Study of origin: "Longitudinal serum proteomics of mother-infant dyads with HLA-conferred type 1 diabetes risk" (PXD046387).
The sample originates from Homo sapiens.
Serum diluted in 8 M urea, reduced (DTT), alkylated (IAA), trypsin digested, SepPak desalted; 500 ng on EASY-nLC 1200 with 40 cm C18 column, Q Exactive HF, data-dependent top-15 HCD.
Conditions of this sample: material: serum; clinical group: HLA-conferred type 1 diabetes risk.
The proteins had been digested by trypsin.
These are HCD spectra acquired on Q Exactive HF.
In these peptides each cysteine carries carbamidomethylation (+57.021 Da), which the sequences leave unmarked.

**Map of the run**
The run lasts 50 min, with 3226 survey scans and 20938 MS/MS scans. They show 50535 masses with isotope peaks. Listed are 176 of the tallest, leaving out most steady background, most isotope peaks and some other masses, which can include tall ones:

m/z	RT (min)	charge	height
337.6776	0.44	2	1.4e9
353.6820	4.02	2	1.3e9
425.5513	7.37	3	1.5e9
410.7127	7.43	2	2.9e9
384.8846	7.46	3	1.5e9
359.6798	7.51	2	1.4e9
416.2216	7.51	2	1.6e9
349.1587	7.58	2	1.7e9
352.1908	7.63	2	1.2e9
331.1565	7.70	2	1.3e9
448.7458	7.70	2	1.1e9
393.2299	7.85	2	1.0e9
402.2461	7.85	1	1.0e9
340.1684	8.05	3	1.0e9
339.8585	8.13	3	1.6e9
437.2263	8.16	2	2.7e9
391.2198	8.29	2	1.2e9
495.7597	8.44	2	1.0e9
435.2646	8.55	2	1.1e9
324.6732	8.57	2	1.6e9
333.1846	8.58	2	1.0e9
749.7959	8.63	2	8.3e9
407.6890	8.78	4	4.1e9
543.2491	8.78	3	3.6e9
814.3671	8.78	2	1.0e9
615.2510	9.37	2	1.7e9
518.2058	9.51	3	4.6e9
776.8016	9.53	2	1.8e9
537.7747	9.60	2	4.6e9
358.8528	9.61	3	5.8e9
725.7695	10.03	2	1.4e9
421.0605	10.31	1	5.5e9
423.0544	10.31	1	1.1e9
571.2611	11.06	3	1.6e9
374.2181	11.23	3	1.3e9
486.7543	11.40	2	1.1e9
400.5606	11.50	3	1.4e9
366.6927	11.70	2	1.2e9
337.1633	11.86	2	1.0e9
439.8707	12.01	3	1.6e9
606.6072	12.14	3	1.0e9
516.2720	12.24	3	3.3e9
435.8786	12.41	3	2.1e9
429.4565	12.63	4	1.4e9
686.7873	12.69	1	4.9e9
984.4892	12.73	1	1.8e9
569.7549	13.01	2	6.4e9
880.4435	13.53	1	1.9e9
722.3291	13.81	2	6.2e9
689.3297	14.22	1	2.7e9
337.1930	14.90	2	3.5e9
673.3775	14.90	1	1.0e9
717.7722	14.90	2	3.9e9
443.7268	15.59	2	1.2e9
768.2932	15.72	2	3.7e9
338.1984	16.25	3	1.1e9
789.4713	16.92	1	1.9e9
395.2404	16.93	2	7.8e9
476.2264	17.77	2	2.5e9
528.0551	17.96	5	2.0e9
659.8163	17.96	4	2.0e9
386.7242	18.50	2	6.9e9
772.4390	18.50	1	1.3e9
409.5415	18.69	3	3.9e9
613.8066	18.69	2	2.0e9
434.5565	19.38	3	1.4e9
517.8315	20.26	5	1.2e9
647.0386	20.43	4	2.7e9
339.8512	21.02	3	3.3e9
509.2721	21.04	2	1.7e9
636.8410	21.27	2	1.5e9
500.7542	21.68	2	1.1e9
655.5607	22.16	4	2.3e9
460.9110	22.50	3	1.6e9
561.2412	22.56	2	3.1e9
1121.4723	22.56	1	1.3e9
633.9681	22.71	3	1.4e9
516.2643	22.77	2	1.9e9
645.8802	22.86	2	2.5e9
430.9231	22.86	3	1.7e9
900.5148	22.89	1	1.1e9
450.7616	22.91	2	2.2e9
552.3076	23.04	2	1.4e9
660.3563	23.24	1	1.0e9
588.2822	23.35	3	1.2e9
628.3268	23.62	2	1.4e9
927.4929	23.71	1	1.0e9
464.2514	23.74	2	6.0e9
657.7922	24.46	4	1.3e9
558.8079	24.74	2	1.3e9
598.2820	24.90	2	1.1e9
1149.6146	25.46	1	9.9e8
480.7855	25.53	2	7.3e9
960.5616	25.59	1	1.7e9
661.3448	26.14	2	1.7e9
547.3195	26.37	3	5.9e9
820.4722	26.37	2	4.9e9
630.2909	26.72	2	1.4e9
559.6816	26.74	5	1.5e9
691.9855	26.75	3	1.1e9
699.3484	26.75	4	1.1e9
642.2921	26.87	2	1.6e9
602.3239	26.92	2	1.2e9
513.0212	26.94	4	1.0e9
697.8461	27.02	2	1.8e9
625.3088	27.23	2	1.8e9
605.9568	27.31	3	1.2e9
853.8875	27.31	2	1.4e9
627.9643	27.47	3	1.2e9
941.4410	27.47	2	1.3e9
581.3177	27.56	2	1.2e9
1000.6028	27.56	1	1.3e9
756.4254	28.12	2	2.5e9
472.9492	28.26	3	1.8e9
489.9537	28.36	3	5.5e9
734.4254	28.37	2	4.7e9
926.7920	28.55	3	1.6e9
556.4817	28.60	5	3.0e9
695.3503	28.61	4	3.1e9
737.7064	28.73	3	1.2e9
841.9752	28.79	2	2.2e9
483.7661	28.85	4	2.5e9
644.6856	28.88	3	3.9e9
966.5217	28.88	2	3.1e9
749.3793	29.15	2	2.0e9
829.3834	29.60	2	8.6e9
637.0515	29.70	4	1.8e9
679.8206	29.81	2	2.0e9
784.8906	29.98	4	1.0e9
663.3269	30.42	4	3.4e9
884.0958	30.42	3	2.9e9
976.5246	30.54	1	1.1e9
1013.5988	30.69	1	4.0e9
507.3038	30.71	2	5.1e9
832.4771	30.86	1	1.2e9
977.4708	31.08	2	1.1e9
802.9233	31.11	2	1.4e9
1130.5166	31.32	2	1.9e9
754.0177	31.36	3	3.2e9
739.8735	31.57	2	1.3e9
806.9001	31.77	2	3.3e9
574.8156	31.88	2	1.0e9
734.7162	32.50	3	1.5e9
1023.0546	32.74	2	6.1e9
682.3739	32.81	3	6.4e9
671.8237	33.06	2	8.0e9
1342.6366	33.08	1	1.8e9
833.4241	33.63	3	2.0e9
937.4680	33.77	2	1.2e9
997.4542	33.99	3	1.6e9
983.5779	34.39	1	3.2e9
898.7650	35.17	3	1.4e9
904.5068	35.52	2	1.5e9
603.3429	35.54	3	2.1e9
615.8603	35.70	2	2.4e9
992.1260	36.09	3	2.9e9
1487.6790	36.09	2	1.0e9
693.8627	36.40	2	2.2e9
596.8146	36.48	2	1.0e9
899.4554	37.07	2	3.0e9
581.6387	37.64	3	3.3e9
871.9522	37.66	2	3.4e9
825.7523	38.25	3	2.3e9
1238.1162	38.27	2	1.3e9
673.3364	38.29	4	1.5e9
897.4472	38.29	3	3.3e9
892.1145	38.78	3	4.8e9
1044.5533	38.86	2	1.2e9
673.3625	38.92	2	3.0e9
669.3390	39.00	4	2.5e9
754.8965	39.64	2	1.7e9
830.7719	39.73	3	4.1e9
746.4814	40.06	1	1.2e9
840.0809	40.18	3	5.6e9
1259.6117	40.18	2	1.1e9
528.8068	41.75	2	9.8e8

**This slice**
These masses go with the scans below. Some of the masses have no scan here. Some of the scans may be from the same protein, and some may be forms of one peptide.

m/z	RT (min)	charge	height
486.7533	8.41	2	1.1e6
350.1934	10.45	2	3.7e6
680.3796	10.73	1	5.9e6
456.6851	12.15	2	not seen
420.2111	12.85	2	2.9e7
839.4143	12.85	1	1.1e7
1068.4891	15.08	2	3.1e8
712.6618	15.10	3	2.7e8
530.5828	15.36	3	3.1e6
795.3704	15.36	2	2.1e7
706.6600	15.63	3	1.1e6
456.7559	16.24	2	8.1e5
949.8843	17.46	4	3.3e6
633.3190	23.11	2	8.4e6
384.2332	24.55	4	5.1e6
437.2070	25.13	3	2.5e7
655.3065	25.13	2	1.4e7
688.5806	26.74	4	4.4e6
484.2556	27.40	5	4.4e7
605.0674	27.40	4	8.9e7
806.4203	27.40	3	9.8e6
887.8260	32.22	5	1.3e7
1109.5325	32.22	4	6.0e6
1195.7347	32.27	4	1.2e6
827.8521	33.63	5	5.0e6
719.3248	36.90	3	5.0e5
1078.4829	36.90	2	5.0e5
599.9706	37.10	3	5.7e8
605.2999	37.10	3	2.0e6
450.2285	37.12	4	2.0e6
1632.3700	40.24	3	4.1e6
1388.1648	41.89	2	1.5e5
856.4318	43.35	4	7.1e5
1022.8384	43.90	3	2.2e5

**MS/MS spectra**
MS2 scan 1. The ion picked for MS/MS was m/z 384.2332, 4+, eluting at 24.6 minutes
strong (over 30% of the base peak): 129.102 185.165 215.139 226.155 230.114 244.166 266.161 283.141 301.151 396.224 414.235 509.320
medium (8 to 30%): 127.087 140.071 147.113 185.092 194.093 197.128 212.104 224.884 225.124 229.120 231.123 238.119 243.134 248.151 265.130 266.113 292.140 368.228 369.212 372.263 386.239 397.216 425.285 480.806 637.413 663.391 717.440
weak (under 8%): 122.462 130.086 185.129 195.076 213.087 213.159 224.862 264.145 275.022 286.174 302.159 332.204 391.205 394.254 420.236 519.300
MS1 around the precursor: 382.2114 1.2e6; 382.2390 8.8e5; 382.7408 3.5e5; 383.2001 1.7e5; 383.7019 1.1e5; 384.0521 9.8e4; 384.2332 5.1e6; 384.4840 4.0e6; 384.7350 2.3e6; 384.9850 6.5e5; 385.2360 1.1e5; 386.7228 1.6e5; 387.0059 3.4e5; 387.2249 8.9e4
Likeliest peptide: AQTKAPPKPARAAPK via the M+2 peak
Assignment confidence: about even
Protein: Nucleolar and coiled-body phosphoprotein 1 (NOLC1, Q14978), if the peptide is right
Ion assignments: y1+ = 147.113, y2+ = 244.166, y4+ = 386.239, b3+ = 301.151, y1-H2O+ = 129.102, y1-NH3+ = 130.086, y2-H2O+ = 226.155, y4-H2O+ = 368.228, y4-NH3+ = 369.212, b3-H2O+ = 283.141

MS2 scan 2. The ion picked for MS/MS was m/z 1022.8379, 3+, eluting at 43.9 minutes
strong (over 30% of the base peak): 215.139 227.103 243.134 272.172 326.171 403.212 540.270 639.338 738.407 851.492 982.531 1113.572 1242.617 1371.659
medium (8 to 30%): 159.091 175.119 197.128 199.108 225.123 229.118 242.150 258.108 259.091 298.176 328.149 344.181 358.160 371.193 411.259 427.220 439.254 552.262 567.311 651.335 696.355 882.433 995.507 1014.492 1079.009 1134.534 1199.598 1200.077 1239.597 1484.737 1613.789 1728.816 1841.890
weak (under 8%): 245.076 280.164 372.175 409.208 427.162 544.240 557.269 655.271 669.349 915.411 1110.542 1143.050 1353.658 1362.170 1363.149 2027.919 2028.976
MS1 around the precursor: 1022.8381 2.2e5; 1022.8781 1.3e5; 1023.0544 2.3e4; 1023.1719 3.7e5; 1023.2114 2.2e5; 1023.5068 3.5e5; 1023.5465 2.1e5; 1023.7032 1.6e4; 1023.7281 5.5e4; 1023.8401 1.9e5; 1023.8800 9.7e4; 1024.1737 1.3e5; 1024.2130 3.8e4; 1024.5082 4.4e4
Likeliest peptide: ELTPEVLQEWLDELEEMMLVVHMPR
Assignment confidence: almost certain
Protein: Antithrombin-III (SERPINC1, P01008)
Ion assignments: y1+ = 175.119, y2+ = 272.172, y3+ = 403.212, y4+ = 540.270, y5+ = 639.338, y6+ = 738.407, y7+ = 851.492, y8+ = 982.531, y9+ = 1113.572, y10+ = 1242.617, y11+ = 1371.659, y12+ = 1484.737, y13+ = 1613.789, y14+ = 1728.816, y15+ = 1841.890, y16++ = 1014.492, y17++ = 1079.009, y18++ = 1143.050, y22++ = 1362.170, b2+ = 243.134, b3+ = 344.181, b6+ = 669.349, y11-H2O+ = 1353.658, y18-NH3++ = 1134.534, b2-H2O+ = 225.123, b3-H2O+ = 326.171, b5-H2O+ = 552.262, b6-H2O+ = 651.335, a2+ = 215.139, internal-TP = 199.108, internal-PE = 227.103, internal-EV = 229.118, internal-LQ = 242.150, internal-DE = 245.076, internal-QE = 258.108, internal-EE = 259.091, internal-TPE = 328.149, internal-LDE = 358.160, internal-LQE = 371.193, internal-ELE = 372.175, internal-TPEV = 427.220, internal-PEVL = 439.254, internal-EWLD = 544.240, internal-LQEW = 557.269, internal-PEVLQ = 567.311, internal-PEVLQE = 696.355, immonium W = 159.091

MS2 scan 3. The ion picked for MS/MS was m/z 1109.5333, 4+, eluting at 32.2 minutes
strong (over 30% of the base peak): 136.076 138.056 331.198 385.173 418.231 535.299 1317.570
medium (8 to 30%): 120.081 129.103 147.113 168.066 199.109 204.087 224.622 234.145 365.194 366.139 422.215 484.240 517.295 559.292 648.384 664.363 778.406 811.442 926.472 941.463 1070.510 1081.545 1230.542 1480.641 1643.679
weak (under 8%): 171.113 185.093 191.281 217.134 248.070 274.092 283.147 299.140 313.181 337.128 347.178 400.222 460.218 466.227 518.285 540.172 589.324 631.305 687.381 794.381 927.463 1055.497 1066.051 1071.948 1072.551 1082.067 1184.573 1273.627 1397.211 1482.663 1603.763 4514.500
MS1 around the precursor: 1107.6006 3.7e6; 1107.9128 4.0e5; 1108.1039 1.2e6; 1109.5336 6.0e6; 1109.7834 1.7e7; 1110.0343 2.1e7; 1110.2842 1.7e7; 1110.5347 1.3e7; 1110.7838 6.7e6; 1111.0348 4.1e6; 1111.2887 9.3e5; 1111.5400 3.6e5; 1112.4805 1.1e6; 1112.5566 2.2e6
Likeliest peptide: INHGILYDEEKYKPFSQVPTGEVFYYSCEYNFVSPSK
Assignment confidence: almost certain
Protein: Complement factor H-related protein 1 (CFHR1, Q03591) (or a close relative)
Ion assignments: y1+ = 147.113, y2+ = 234.145, y3+ = 331.198, y4+ = 418.231, y5+ = 517.295, y6+ = 664.363, y7+ = 778.406, y8+ = 941.463, y9+ = 1070.510, y10+ = 1230.542, y11+ = 1317.570, y12+ = 1480.641, y13+ = 1643.679, b3+ = 365.194, b4+ = 422.215, b5+ = 535.299, b6+ = 648.384, b7+ = 811.442, b8+ = 926.472, b9+ = 1055.497, b10+ = 1184.573, b18++ = 1081.545, b22++ = 1273.627, y1-H2O+ = 129.103, y3-H2O+ = 313.181, y4-H2O+ = 400.222, b3-H2O+ = 347.178, b18-H2O++ = 1072.551, internal-GI = 171.113, internal-SP = 185.093, internal-PT = 199.109, internal-SC = 248.070, internal-PTGE = 385.173, internal-PFSQ = 460.218, internal-PTGEV = 484.240, internal-YSCE = 540.172, internal-PTGEVF = 631.305, immonium F = 120.081, immonium Y = 136.076

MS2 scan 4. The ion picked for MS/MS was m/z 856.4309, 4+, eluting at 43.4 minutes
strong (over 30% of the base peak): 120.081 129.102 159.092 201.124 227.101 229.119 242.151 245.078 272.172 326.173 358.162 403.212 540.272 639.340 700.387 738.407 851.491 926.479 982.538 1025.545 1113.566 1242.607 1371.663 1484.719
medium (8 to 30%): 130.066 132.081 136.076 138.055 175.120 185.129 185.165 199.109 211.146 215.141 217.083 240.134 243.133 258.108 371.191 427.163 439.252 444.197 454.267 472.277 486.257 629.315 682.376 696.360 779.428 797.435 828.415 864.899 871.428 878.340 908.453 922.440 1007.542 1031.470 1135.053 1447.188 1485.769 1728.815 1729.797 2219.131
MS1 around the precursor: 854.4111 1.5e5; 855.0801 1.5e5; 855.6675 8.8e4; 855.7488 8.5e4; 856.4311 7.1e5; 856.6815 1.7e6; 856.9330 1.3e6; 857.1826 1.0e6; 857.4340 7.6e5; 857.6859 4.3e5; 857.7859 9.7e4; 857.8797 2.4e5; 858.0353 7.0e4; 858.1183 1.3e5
Relative to scan 2, this peptide measures about 356.20 Da heavier. Shared peaks include that scan's y6+, y7+, y8+, y9+, y10+, y11+, y12+ and y14+. Shifted by that mass: that scan's b3+ to 700.387 (b6+ here), b6+ to 1025.545 (b9+ here).
Likeliest peptide: VEKELTPEVLQEWLDELEEMMLVVHMPR
Assignment confidence: almost certain
Protein: Antithrombin-III (SERPINC1, P01008)
Ion assignments: y1+ = 175.120, y2+ = 272.172, y3+ = 403.212, y4+ = 540.272, y5+ = 639.340, y6+ = 738.407, y7+ = 851.491, y8+ = 982.538, y9+ = 1113.566, y10+ = 1242.607, y11+ = 1371.663, y12+ = 1484.719, y14+ = 1728.815, y14++ = 864.899, y22+++ = 908.453, b2+ = 229.119, b4+ = 486.257, b6+ = 700.387, b7+ = 797.435, b8+ = 926.479, b9+ = 1025.545, b6-H2O+ = 682.376, b7-H2O+ = 779.428, b9-H2O+ = 1007.542, a2+ = 201.124, internal-TP = 199.109, internal-LT = 215.141, internal-DE-CO = 217.083, internal-PE = 227.101, internal-LQ = 242.151, internal-EL = 243.133, internal-DE = 245.078, internal-QE = 258.108, internal-PEV = 326.173, internal-LDE = 358.162, internal-LQE = 371.191, internal-PEVL = 439.252, internal-KELT = 472.277, internal-PEVLQE = 696.360, immonium W = 159.092

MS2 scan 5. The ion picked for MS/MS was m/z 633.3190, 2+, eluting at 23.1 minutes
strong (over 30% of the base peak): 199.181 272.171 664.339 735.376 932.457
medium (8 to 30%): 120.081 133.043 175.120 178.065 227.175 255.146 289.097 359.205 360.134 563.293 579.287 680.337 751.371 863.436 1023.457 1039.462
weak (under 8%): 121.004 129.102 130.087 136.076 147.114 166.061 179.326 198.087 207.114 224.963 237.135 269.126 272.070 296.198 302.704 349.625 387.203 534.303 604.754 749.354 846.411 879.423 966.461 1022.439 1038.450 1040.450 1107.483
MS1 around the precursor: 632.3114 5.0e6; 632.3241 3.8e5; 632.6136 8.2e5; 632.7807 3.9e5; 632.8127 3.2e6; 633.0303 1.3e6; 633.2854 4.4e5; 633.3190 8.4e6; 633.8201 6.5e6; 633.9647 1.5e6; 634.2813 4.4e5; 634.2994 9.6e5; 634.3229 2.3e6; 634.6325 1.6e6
Likeliest peptide: no peptide assigned

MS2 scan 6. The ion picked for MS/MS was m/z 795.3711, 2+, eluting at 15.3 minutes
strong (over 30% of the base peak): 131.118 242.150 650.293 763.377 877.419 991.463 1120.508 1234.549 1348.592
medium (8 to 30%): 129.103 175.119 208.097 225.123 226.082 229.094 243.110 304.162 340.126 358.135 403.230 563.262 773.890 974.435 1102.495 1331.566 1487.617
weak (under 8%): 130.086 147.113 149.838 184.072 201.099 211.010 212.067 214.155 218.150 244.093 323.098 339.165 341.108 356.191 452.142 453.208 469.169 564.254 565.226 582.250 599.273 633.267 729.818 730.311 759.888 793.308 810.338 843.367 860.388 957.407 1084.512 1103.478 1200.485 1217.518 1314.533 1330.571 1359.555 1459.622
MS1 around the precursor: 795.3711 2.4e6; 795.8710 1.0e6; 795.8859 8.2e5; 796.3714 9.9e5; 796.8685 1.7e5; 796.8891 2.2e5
Likeliest peptide: LQNNENNISCVER
Assignment confidence: almost certain
Protein: Complement factor H-related protein 1 (CFHR1, Q03591) (or a close relative)
Ion assignments: y1+ = 175.119, y2+ = 304.162, y3+ = 403.230, y4+ = 563.262, y5+ = 650.293, y6+ = 763.377, y7+ = 877.419, y8+ = 991.463, y9+ = 1120.508, y10+ = 1234.549, y11+ = 1348.592, b2+ = 242.150, b3+ = 356.191, b5+ = 599.273, y5-NH3+ = 633.267, y7-NH3+ = 860.388, y8-NH3+ = 974.435, y9-H2O+ = 1102.495, y9-NH3+ = 1103.478, y10-NH3+ = 1217.518, y11-H2O+ = 1330.571, y11-NH3+ = 1331.566, y12-NH3+ = 1459.622, y12-H2O++ = 729.818, y12-NH3++ = 730.311, b2-NH3+ = 225.123, b3-NH3+ = 339.165, b4-NH3+ = 453.208, b5-NH3+ = 582.250, b7-NH3+ = 810.338, a2+ = 214.155, internal-NN-CO = 201.099, internal-NE-H2O = 226.082, internal-NN = 229.094, internal-QN = 243.110, internal-NE = 244.093, internal-NNE-H2O = 340.126, internal-NNE = 358.135

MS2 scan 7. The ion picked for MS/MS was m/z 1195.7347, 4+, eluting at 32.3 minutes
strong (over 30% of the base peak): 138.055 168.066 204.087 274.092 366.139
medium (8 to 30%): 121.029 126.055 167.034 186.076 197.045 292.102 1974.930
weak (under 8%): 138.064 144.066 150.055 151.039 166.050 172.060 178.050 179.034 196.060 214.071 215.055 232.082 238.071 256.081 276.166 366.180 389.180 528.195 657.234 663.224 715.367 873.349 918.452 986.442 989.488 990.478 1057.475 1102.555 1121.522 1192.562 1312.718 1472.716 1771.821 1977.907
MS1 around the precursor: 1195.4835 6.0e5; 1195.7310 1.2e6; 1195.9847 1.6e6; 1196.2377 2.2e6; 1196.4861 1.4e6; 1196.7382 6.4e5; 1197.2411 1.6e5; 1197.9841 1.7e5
Likeliest peptide: VCQDCPLLAPLNDTR carrying about 3008 Da of N-glycan of unsettled composition
Assignment confidence: highly likely
Protein: Alpha-2-HS-glycoprotein (AHSG, P02765)
Ion assignments: y2+ = 276.166, y6+ = 715.367, b5+ = 663.224, b7+ = 873.349, b8+ = 986.442, b9+ = 1057.475, HexNAc fragment = 138.055, HexNAc fragment = 144.066, HexNAc-2H2O = 168.066, HexNAc-H2O = 186.076, HexNAc = 204.087, NeuAc-H2O = 274.092, NeuAc = 292.102, HexHexNAc = 366.139, Hex2HexNAc = 528.195, HexHexNAcNeuAc = 657.234, Y0+ = 1771.821, Y1+ = 1974.930

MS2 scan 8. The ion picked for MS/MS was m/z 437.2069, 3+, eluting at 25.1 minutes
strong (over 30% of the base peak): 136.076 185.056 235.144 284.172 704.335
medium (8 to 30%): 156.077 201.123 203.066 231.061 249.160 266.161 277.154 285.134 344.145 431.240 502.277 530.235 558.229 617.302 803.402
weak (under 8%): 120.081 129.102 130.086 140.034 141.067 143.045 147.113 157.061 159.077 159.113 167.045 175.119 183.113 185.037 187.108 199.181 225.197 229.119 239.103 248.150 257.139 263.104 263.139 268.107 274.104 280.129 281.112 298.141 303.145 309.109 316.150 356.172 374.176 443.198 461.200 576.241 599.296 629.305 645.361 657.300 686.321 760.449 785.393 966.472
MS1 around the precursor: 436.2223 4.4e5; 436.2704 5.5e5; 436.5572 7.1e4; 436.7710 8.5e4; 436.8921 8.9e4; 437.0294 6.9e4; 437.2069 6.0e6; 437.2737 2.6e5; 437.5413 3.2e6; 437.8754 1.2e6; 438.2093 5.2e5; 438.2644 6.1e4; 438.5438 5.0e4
Likeliest peptide: DDLYVSDAFHK
Assignment confidence: almost certain
Protein: Antithrombin-III (SERPINC1, P01008)
Ion assignments: y1+ = 147.113, y2+ = 284.172, y3+ = 431.240, y4+ = 502.277, y5+ = 617.302, y6+ = 704.335, y7+ = 803.402, y8+ = 966.472, b2+ = 231.061, b3+ = 344.145, y1-H2O+ = 129.102, y1-NH3+ = 130.086, y2-H2O+ = 266.161, y5-H2O+ = 599.296, y6-H2O+ = 686.321, y7-H2O+ = 785.393, a2+ = 203.066, a3+ = 316.150, internal-VS-CO = 159.113, internal-VS = 187.108, internal-DL-CO = 201.123, internal-DL = 229.119, internal-YV-CO = 235.144, internal-LY-CO = 249.160, internal-FH-CO = 257.139, internal-YV = 263.139, internal-SDA = 274.104, internal-LY = 277.154, internal-FH = 285.134, internal-AFH = 356.172, immonium F = 120.081, immonium Y = 136.076

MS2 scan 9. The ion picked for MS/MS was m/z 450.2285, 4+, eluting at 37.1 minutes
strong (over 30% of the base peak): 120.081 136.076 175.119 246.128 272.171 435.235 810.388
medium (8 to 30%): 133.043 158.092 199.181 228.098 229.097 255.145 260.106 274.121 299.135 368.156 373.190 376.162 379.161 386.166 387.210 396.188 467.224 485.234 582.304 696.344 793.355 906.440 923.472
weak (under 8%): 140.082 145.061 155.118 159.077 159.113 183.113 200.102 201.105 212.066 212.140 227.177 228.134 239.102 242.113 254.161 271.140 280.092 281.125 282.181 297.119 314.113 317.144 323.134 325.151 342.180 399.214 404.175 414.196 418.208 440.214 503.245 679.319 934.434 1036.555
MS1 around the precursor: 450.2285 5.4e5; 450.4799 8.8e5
Likeliest peptide: SGTASVVCLLNNFYPR
Assignment confidence: almost certain
Protein: Immunoglobulin kappa light chain (P0DOX7) (or a close relative)
Ion assignments: y1+ = 175.119, y2+ = 272.171, y3+ = 435.235, y4+ = 582.304, y5+ = 696.344, y6+ = 810.388, y7+ = 923.472, y8+ = 1036.555, b2+ = 145.061, b4+ = 317.144, b5+ = 404.175, b6+ = 503.245, y1-NH3+ = 158.092, y2-H2O+ = 254.161, y2-NH3+ = 255.145, y3-NH3+ = 418.208, y5-NH3+ = 679.319, y6-NH3+ = 793.355, y7-NH3+ = 906.440, b3-H2O+ = 228.098, b4-H2O+ = 299.135, b5-H2O+ = 386.166, b6-H2O+ = 485.234, internal-GT = 159.077, internal-LL-CO = 199.181, internal-LL = 227.177, internal-LN = 228.134, internal-CL-CO = 246.128, internal-VC = 260.106, internal-CL = 274.121, internal-VCL = 373.190, internal-NNF = 376.162, immonium F = 120.081, immonium C(cam) = 133.043, immonium Y = 136.076

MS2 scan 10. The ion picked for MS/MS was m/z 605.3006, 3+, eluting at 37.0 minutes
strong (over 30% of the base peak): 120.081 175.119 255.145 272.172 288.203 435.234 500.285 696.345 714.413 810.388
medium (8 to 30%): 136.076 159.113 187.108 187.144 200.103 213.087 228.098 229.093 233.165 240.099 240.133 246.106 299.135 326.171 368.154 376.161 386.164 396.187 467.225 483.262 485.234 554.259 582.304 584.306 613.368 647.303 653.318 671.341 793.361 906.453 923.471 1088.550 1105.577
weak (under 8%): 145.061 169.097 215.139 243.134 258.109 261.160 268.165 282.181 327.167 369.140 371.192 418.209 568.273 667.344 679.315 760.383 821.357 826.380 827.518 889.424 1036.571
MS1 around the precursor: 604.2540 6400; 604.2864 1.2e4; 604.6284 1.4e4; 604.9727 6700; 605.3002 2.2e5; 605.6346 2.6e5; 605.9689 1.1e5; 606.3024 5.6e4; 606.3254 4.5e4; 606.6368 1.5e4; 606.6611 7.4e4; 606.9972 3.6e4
Likeliest peptide: unassigned

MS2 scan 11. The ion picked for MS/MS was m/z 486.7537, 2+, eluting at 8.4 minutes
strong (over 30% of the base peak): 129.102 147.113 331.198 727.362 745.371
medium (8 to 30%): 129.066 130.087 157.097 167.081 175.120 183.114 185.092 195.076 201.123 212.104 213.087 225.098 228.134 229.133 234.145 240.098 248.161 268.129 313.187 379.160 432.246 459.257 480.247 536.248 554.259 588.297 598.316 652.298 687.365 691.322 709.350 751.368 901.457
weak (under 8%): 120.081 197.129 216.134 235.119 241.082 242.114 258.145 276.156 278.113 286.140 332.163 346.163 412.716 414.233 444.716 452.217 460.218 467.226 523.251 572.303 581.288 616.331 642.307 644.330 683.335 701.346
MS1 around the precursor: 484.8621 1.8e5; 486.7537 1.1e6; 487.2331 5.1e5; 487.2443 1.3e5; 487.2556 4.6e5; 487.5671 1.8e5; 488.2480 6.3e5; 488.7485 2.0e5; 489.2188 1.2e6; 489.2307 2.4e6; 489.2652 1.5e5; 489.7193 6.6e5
Likeliest peptide: AGVETT(-h2o)TPSK
Assignment confidence: about even
Other candidates: AGVET(-h2o)TTPSK, less likely
Same sequence; the site is what is uncertain.
Protein: Immunoglobulin lambda constant 2 (IGLC2, P0DOY2) (or a close relative)
Ion assignments for the leading candidate: y1+ = 147.113, y2+ = 234.145, y3+ = 331.198, y4+ = 432.246, y5++ = 258.145, y6+ = 616.331, y7+ = 745.371, y9+ = 901.457, b2+ = 129.066, b3+ = 228.134, b7+ = 642.307, y1-H2O+ = 129.102, y1-NH3+ = 130.087, y2-H2O+ = 216.134, y3-H2O+ = 313.187, y4-H2O+ = 414.233, y6-H2O+ = 598.316, y7-H2O+ = 727.362, b6-H2O+ = 523.251, internal-GV = 157.097, internal-TT(-h2o)-H2O = 167.081, internal-TT(-h2o) = 185.092, internal-GVE-H2O = 268.129, internal-GVE = 286.140

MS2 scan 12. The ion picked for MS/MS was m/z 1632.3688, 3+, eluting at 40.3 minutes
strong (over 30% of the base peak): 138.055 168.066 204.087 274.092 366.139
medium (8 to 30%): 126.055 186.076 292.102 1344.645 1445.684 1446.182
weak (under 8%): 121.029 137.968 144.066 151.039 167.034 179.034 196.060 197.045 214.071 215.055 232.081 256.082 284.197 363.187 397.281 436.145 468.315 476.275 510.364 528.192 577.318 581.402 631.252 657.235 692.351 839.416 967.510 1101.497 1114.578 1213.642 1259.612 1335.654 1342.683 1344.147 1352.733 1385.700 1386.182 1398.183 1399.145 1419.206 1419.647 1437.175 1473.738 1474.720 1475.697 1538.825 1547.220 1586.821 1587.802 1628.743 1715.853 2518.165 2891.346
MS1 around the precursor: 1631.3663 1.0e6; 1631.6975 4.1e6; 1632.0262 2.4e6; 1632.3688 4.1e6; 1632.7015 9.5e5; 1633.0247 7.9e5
Likeliest peptide: LGACNDTLQQLMEVFKFDTISEK carrying about 2206 Da of N-glycan of unsettled composition, taking the precursor as the M+2 isotope peak
Assignment confidence: highly likely
Protein: Antithrombin-III (SERPINC1, P01008)
Ion assignments: y3+ = 363.187, y4+ = 476.275, y5+ = 577.318, y6+ = 692.351, y7+ = 839.416, y8+ = 967.510, y9+ = 1114.578, y10+ = 1213.642, y11+ = 1342.683, y12+ = 1473.738, y13+ = 1586.821, b6+ = 631.252, b10+ = 1101.497, HexNAc fragment = 138.055, HexNAc fragment = 144.066, HexNAc-2H2O = 168.066, HexNAc-H2O = 186.076, HexNAc = 204.087, NeuAc-H2O = 274.092, NeuAc = 292.102, HexHexNAc = 366.139, Hex2HexNAc = 528.192, HexHexNAcNeuAc = 657.235, Y0++ = 1344.147, Y1++ = 1445.684, Y2++ = 1547.220, Y0++ iso1 = 1344.645, Y1++ iso1 = 1446.182

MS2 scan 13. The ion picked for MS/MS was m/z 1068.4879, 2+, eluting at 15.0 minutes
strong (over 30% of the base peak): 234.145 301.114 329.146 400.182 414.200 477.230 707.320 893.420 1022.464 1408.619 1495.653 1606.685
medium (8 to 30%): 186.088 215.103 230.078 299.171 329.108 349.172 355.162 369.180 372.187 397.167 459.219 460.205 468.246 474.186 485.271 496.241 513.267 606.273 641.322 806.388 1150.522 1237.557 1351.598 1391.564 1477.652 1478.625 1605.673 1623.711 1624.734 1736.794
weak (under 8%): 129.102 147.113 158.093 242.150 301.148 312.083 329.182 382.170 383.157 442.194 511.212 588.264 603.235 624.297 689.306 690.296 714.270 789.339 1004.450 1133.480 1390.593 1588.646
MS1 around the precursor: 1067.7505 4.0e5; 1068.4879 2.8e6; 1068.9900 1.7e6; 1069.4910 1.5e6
Likeliest peptide: VDNALQSGNSQESVTEQDSK
Assignment confidence: almost certain
Protein: Immunoglobulin kappa light chain (P0DOX7) (or a close relative)
Ion assignments: y1+ = 147.113, y2+ = 234.145, y3+ = 349.172, y4+ = 477.230, y5+ = 606.273, y6+ = 707.320, y7+ = 806.388, y8+ = 893.420, y9+ = 1022.464, y10+ = 1150.522, y11+ = 1237.557, y12+ = 1351.598, y13+ = 1408.619, y14+ = 1495.653, y15+ = 1623.711, y16+ = 1736.794, b2+ = 215.103, b3+ = 329.146, b4+ = 400.182, b5+ = 513.267, b6+ = 641.322, y1-H2O+ = 129.102, y4-H2O+ = 459.219, y4-NH3+ = 460.205, y5-H2O+ = 588.264, y6-H2O+ = 689.306, y6-NH3+ = 690.296, y9-H2O+ = 1004.450, y14-H2O+ = 1477.652, y14-NH3+ = 1478.625, y15-NH3+ = 1606.685, b4-H2O+ = 382.170, b4-NH3+ = 383.157, b5-NH3+ = 496.241, b6-NH3+ = 624.297, a3+ = 301.148, a4+ = 372.187, a5+ = 485.271, internal-NA-CO = 158.093, internal-NA = 186.088, internal-DN = 230.078, internal-LQ = 242.150, internal-NAL = 299.171, internal-DNA = 301.114, internal-LQS = 329.182, internal-DNAL = 414.200, internal-TEQD = 474.186

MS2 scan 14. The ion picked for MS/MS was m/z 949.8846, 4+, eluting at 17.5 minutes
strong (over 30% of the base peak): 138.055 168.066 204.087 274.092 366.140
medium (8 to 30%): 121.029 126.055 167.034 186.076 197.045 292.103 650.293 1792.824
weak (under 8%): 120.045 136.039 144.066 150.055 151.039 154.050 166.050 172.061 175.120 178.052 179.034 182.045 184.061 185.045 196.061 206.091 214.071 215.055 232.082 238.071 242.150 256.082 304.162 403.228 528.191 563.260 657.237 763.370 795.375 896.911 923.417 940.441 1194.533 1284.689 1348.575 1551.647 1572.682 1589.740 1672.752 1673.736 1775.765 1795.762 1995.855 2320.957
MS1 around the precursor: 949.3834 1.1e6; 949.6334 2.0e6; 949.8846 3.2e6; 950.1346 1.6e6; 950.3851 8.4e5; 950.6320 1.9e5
Likeliest peptide: LQNNENN(HexNAc4Hex5NeuAc2)ISCVER via the M+2 peak
Assignment confidence: highly likely
Protein: Complement factor H-related protein 1 (CFHR1, Q03591) (or a close relative)
Ion assignments: y1+ = 175.120, y2+ = 304.162, y3+ = 403.228, y4+ = 563.260, y5+ = 650.293, y6+ = 763.370, y11+ = 1348.575, b2+ = 242.150, b8+ = 940.441, b8-NH3+ = 923.417, HexNAc fragment = 138.055, HexNAc fragment = 144.066, HexNAc-2H2O = 168.066, HexNAc-H2O = 186.076, HexNAc = 204.087, NeuAc-H2O = 274.092, NeuAc = 292.103, HexHexNAc = 366.140, Hex2HexNAc = 528.191, HexHexNAcNeuAc = 657.237, Y0++ = 795.375, Y1++ = 896.911, Y0+ = 1589.740, Y1+ = 1792.824, Y2+ = 1995.855

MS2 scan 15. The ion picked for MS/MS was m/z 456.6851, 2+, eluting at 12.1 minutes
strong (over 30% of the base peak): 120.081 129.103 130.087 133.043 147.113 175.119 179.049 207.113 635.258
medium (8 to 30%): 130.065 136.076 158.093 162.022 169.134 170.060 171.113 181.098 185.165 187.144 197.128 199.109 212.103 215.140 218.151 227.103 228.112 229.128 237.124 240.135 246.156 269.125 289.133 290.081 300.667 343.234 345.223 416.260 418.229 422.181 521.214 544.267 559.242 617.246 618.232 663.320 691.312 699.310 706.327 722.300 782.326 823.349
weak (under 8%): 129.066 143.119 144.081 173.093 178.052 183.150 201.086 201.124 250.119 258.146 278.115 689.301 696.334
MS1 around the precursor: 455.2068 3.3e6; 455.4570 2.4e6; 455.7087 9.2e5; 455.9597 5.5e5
Likeliest peptide: (carb)-SFNRGEC
Assignment confidence: highly likely
Protein: Immunoglobulin kappa light chain (P0DOX7) (or a close relative)
Ion assignments: y1+ = 179.049, y4+ = 521.214, y5+ = 635.258, y6+ = 782.326, b2+ = 278.115, y2-H2O+ = 290.081, y5-H2O+ = 617.246, y5-NH3+ = 618.232, a2+ = 250.119, immonium F = 120.081, immonium C(cam) = 133.043

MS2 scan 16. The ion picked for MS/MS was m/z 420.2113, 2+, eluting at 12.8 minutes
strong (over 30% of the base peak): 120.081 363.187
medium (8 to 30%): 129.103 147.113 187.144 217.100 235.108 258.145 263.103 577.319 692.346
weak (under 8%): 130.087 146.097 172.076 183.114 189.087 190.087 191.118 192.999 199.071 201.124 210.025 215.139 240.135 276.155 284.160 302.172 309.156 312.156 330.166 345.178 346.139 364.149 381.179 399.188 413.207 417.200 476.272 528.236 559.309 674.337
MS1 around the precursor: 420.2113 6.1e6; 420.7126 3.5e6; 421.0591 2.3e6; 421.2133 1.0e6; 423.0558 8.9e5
Likeliest peptide: FDTISEK
Assignment confidence: almost certain
Protein: Antithrombin-III (SERPINC1, P01008)
Ion assignments: y1+ = 147.113, y2+ = 276.155, y3+ = 363.187, y4+ = 476.272, y5+ = 577.319, y6+ = 692.346, b2+ = 263.103, b3+ = 364.149, y1-H2O+ = 129.103, y1-NH3+ = 130.087, y2-H2O+ = 258.145, y3-H2O+ = 345.178, y5-H2O+ = 559.309, y6-H2O+ = 674.337, b3-H2O+ = 346.139, a2+ = 235.108, internal-IS-H2O = 183.114, internal-TI-CO = 187.144, internal-IS = 201.124, internal-TI = 215.139, internal-TIS-H2O = 284.160, internal-TIS = 302.172, internal-DTI-H2O = 312.156, internal-DTI = 330.166, internal-DTIS = 417.200, immonium F = 120.081

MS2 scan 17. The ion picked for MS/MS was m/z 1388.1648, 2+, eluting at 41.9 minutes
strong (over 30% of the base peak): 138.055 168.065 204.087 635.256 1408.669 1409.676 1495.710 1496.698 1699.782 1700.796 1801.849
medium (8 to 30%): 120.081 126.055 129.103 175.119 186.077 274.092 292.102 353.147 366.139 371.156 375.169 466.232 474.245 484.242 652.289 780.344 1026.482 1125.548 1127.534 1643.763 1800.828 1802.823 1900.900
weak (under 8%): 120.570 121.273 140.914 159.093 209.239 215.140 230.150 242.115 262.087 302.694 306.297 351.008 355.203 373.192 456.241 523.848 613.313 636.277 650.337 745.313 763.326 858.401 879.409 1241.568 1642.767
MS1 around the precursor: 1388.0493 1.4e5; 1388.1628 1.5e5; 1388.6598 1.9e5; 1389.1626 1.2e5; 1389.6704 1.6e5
Likeliest peptide: ESATITCLVTGFSPADVFVQW(ox)M(ox)QR
Assignment confidence: more likely than not
Protein: Immunoglobulin heavy constant mu (IGHM, P01871) (or a close relative), if the peptide is right
Ion assignments: y1+ = 175.119, y4+ = 652.289, y5+ = 780.344, y6+ = 879.409, y7+ = 1026.482, y8+ = 1125.548, y11+ = 1408.669, y12+ = 1495.710, y13+ = 1642.767, y14+ = 1699.782, y15+ = 1800.828, b7+ = 763.326, y4-NH3+ = 635.256, b4-H2O+ = 371.156, b5-H2O+ = 484.242, b7-H2O+ = 745.313, b8-H2O+ = 858.401, internal-CLV = 373.192, internal-ITC = 375.169, immonium F = 120.081, immonium W = 159.093, y11+ iso1 = 1409.676, y14+ iso1 = 1700.796

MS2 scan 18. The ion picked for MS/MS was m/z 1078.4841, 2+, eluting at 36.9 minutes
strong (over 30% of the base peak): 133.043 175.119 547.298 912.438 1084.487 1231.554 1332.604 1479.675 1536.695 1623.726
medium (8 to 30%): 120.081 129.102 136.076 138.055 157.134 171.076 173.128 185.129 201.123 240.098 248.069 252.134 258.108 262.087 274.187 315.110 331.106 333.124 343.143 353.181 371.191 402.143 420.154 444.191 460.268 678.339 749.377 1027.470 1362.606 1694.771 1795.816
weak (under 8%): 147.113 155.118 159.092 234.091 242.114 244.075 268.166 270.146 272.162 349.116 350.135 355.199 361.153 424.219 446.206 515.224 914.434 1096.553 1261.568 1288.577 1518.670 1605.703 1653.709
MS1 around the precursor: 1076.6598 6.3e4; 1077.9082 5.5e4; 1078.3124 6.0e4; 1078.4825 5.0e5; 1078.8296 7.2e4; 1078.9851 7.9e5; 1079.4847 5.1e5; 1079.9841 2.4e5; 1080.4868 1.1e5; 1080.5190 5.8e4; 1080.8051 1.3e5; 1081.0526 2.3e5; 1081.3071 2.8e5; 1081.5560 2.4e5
Likeliest peptide: LSCTASGFTFGDYAMSWVR
Assignment confidence: almost certain
Protein: Immunoglobulin heavy variable 3-49 (IGHV3-49, A0A0A0MS15)
Ion assignments: y1+ = 175.119, y2+ = 274.187, y3+ = 460.268, y4+ = 547.298, y5+ = 678.339, y6+ = 749.377, y7+ = 912.438, y8+ = 1027.470, y9+ = 1084.487, y10+ = 1231.554, y11+ = 1332.604, y12+ = 1479.675, y13+ = 1536.695, y14+ = 1623.726, y15+ = 1694.771, y16+ = 1795.816, b2+ = 201.123, b3+ = 361.153, y13-H2O+ = 1518.670, y14-H2O+ = 1605.703, b3-H2O+ = 343.143, b4-H2O+ = 444.191, b5-H2O+ = 515.224, a2+ = 173.128, internal-CT-CO = 234.091, internal-CT-H2O = 244.075, internal-SC = 248.069, internal-CT = 262.087, internal-CTA-H2O = 315.110, internal-SCT-H2O = 331.106, internal-CTA = 333.124, internal-SCT = 349.116, internal-DYA = 350.135, internal-SCTA = 420.154, immonium F = 120.081, immonium C(cam) = 133.043, immonium Y = 136.076, immonium W = 159.092

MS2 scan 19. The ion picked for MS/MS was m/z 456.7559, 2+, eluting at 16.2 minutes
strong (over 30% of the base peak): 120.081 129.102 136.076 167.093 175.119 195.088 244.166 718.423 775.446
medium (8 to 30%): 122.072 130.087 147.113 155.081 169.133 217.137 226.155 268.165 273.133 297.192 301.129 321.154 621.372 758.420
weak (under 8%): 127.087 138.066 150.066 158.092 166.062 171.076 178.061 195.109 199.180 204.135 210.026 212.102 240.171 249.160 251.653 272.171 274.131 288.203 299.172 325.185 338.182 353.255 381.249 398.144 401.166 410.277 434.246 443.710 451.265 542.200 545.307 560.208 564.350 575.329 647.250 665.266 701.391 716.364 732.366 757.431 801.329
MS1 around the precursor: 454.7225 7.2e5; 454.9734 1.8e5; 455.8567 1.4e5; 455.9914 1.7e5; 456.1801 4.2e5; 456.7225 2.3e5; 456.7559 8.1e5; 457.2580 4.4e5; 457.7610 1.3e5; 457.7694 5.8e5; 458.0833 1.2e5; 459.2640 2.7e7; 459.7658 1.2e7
Likeliest peptide: HGPGLIYR
Assignment confidence: almost certain
Protein: Alpha-2-HS-glycoprotein (AHSG, P02765)
Ion assignments: y1+ = 175.119, y2+ = 338.182, y3+ = 451.265, y4+ = 564.350, y5+ = 621.372, y6+ = 718.423, y7+ = 775.446, b2+ = 195.088, b6+ = 575.329, y1-NH3+ = 158.092, y2-NH3+ = 321.154, y6-NH3+ = 701.391, y7-NH3+ = 758.420, b3-H2O+ = 274.131, a2+ = 167.093, internal-GP-CO = 127.087, internal-GP = 155.081, internal-GPG = 212.102, internal-PGL = 268.165, internal-GPGL = 325.185, internal-PGLI = 381.249, immonium Y = 136.076

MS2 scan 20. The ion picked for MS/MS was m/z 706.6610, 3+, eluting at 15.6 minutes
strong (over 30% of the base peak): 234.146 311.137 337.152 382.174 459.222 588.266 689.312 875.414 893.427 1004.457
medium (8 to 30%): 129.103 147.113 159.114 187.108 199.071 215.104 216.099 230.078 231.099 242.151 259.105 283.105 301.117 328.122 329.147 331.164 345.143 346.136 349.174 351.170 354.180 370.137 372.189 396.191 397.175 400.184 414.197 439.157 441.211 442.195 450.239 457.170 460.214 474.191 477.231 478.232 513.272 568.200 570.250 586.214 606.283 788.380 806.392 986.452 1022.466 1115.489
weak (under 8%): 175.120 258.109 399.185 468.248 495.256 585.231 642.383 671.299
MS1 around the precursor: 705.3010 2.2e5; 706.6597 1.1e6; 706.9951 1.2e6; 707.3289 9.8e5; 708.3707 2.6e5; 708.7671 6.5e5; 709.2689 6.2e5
Likeliest peptide: no peptide assigned

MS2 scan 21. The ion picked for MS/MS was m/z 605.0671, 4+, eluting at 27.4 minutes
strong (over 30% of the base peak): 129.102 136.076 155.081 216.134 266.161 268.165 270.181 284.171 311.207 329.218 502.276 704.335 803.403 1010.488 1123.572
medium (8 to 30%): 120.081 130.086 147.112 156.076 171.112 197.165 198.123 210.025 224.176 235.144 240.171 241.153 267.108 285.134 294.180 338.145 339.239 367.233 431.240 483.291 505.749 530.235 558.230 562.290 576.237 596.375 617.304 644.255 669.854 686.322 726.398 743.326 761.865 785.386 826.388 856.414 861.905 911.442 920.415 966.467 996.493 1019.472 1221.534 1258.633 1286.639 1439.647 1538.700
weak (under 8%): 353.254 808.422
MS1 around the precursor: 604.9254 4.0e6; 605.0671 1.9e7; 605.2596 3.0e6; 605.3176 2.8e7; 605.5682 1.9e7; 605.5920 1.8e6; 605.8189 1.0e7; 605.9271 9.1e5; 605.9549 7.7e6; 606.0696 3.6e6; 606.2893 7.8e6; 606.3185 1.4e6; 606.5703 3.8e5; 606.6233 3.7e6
Relative to scan 8, the neutral mass is about 1107.64 Da heavier. The peaks in common include scan 8's y1+, y2+, y3+, y4+, y5+, y6+, y7+ and y8+.
Likeliest peptide: SKLPGIVAEGRDDLYVSDAFHK
Assignment confidence: almost certain
Protein: Antithrombin-III (SERPINC1, P01008)
Ion assignments: y1+ = 147.112, y2+ = 284.171, y3+ = 431.240, y4+ = 502.276, y5+ = 617.304, y6+ = 704.335, y7+ = 803.403, y8+ = 966.467, y13++ = 761.865, y14++ = 826.388, y15++ = 861.905, y16++ = 911.442, y18++ = 996.493, b2+ = 216.134, b3+ = 329.218, b5+ = 483.291, b6+ = 596.375, b13++ = 669.854, b14++ = 726.398, y1-H2O+ = 129.102, y1-NH3+ = 130.086, y2-H2O+ = 266.161, y6-H2O+ = 686.322, y7-H2O+ = 785.386, b2-H2O+ = 198.123, b3-H2O+ = 311.207, internal-PG = 155.081, internal-GI = 171.112, internal-LPG = 268.165, internal-GIV = 270.181, internal-FH = 285.134, internal-KLP = 339.239, internal-PGIV = 367.233, immonium F = 120.081, immonium Y = 136.076

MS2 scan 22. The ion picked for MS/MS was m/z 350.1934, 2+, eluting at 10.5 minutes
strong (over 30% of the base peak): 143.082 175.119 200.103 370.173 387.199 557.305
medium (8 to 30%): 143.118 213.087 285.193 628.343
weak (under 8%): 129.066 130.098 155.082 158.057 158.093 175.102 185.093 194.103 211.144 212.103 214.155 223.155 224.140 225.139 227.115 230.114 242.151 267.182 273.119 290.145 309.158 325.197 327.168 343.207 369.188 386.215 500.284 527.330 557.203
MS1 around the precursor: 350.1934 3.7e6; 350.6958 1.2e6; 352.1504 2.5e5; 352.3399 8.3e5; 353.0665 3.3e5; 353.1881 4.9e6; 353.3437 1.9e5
Likeliest peptide: AATT(-h2o)PTR
Assignment confidence: about even
Other candidates: AAT(-h2o)TPTR, less likely; AATTPT(-h2o)R, less likely
Same sequence; the site is what is uncertain.
Protein: Nucleolar and coiled-body phosphoprotein 1 (NOLC1, Q14978)
Ion assignments for the leading candidate: y1+ = 175.119, y5+ = 557.305, y6+ = 628.343, b2+ = 143.082, b4+ = 327.168, y1-NH3+ = 158.093, b4-H2O+ = 309.158, internal-TT(-h2o) = 185.093

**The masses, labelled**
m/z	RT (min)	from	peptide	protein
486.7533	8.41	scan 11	AGVETT(-h2o)TPSK (site uncertain)	IGLC2 (or a close relative)
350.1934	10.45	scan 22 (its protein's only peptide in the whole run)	AATT(-h2o)PTR (site uncertain)	NOLC1 (rests on one peptide)
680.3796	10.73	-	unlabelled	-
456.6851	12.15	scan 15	(carb)-SFNRGEC	Immunoglobulin kappa light chain (P0DOX7) (or a close relative)
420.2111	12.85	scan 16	FDTISEK	SERPINC1
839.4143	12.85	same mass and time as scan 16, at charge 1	FDTISEK	SERPINC1
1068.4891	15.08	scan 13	VDNALQSGNSQESVTEQDSK	Immunoglobulin kappa light chain (P0DOX7) (or a close relative)
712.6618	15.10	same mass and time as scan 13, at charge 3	VDNALQSGNSQESVTEQDSK	Immunoglobulin kappa light chain (P0DOX7) (or a close relative)
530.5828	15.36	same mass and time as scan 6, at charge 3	LQNNENNISCVER	CFHR1 (or a close relative)
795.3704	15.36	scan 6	LQNNENNISCVER	CFHR1 (or a close relative)
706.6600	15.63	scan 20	unlabelled	-
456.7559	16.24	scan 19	HGPGLIYR	AHSG
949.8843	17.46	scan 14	LQNNENN(HexNAc4Hex5NeuAc2)ISCVER via the M+2 peak	CFHR1 (or a close relative)
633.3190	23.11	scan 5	unlabelled	-
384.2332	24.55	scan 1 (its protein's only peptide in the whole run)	AQTKAPPKPARAAPK via the M+2 peak (uncertain)	NOLC1, if the peptide is right (rests on one peptide)
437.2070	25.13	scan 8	DDLYVSDAFHK	SERPINC1
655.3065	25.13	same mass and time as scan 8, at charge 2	DDLYVSDAFHK	SERPINC1
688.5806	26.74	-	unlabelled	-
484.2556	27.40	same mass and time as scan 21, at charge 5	SKLPGIVAEGRDDLYVSDAFHK	SERPINC1
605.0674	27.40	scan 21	SKLPGIVAEGRDDLYVSDAFHK	SERPINC1
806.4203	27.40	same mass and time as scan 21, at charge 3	SKLPGIVAEGRDDLYVSDAFHK	SERPINC1
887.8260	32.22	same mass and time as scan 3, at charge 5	INHGILYDEEKYKPFSQVPTGEVFYYSCEYNFVSPSK	CFHR1 (or a close relative)
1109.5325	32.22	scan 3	INHGILYDEEKYKPFSQVPTGEVFYYSCEYNFVSPSK	CFHR1 (or a close relative)
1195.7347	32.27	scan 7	VCQDCPLLAPLNDTR, glycosylated (about 3008 Da of glycan, composition uncertain)	AHSG
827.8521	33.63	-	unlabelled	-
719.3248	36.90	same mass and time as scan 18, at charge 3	LSCTASGFTFGDYAMSWVR	IGHV3-49
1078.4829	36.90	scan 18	LSCTASGFTFGDYAMSWVR	IGHV3-49
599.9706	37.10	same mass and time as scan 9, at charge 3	SGTASVVCLLNNFYPR	Immunoglobulin kappa light chain (P0DOX7) (or a close relative)
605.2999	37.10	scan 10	unlabelled	-
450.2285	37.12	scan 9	SGTASVVCLLNNFYPR	Immunoglobulin kappa light chain (P0DOX7) (or a close relative)
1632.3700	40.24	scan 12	LGACNDTLQQLMEVFKFDTISEK plus an N-glycan near 2206 Da; its composition is open, taking the precursor as the M+2 isotope peak	SERPINC1
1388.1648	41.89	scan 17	ESATITCLVTGFSPADVFVQW(ox)M(ox)QR (uncertain)	IGHM (or a close relative), if the peptide is right
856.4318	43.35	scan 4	VEKELTPEVLQEWLDELEEMMLVVHMPR	SERPINC1
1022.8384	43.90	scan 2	ELTPEVLQEWLDELEEMMLVVHMPR	SERPINC1

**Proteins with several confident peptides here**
- Scans 2, 4, 8, 12, 16 and 21: 6 peptides of Antithrombin-III (SERPINC1, P01008). These scans cover residues 124-146, 327-354 and 381-402 of its 464 residues.
- Scans 3, 6 and 14: 2 peptides of Complement factor H-related protein 1 (CFHR1, Q03591). These scans cover residues 28-64 and 120-132 of its 330 residues. Each could also come from a close relative.
- Scans 7 and 19: 2 peptides of Alpha-2-HS-glycoprotein (AHSG, P02765). These scans cover residues 21-28 and 145-159 of its 367 residues.
- Scans 9, 13 and 15: 3 peptides of Immunoglobulin kappa light chain (P0DOX7). These scans cover residues 127-142, 150-169 and 208-214 of its 214 residues. Each could also come from a close relative.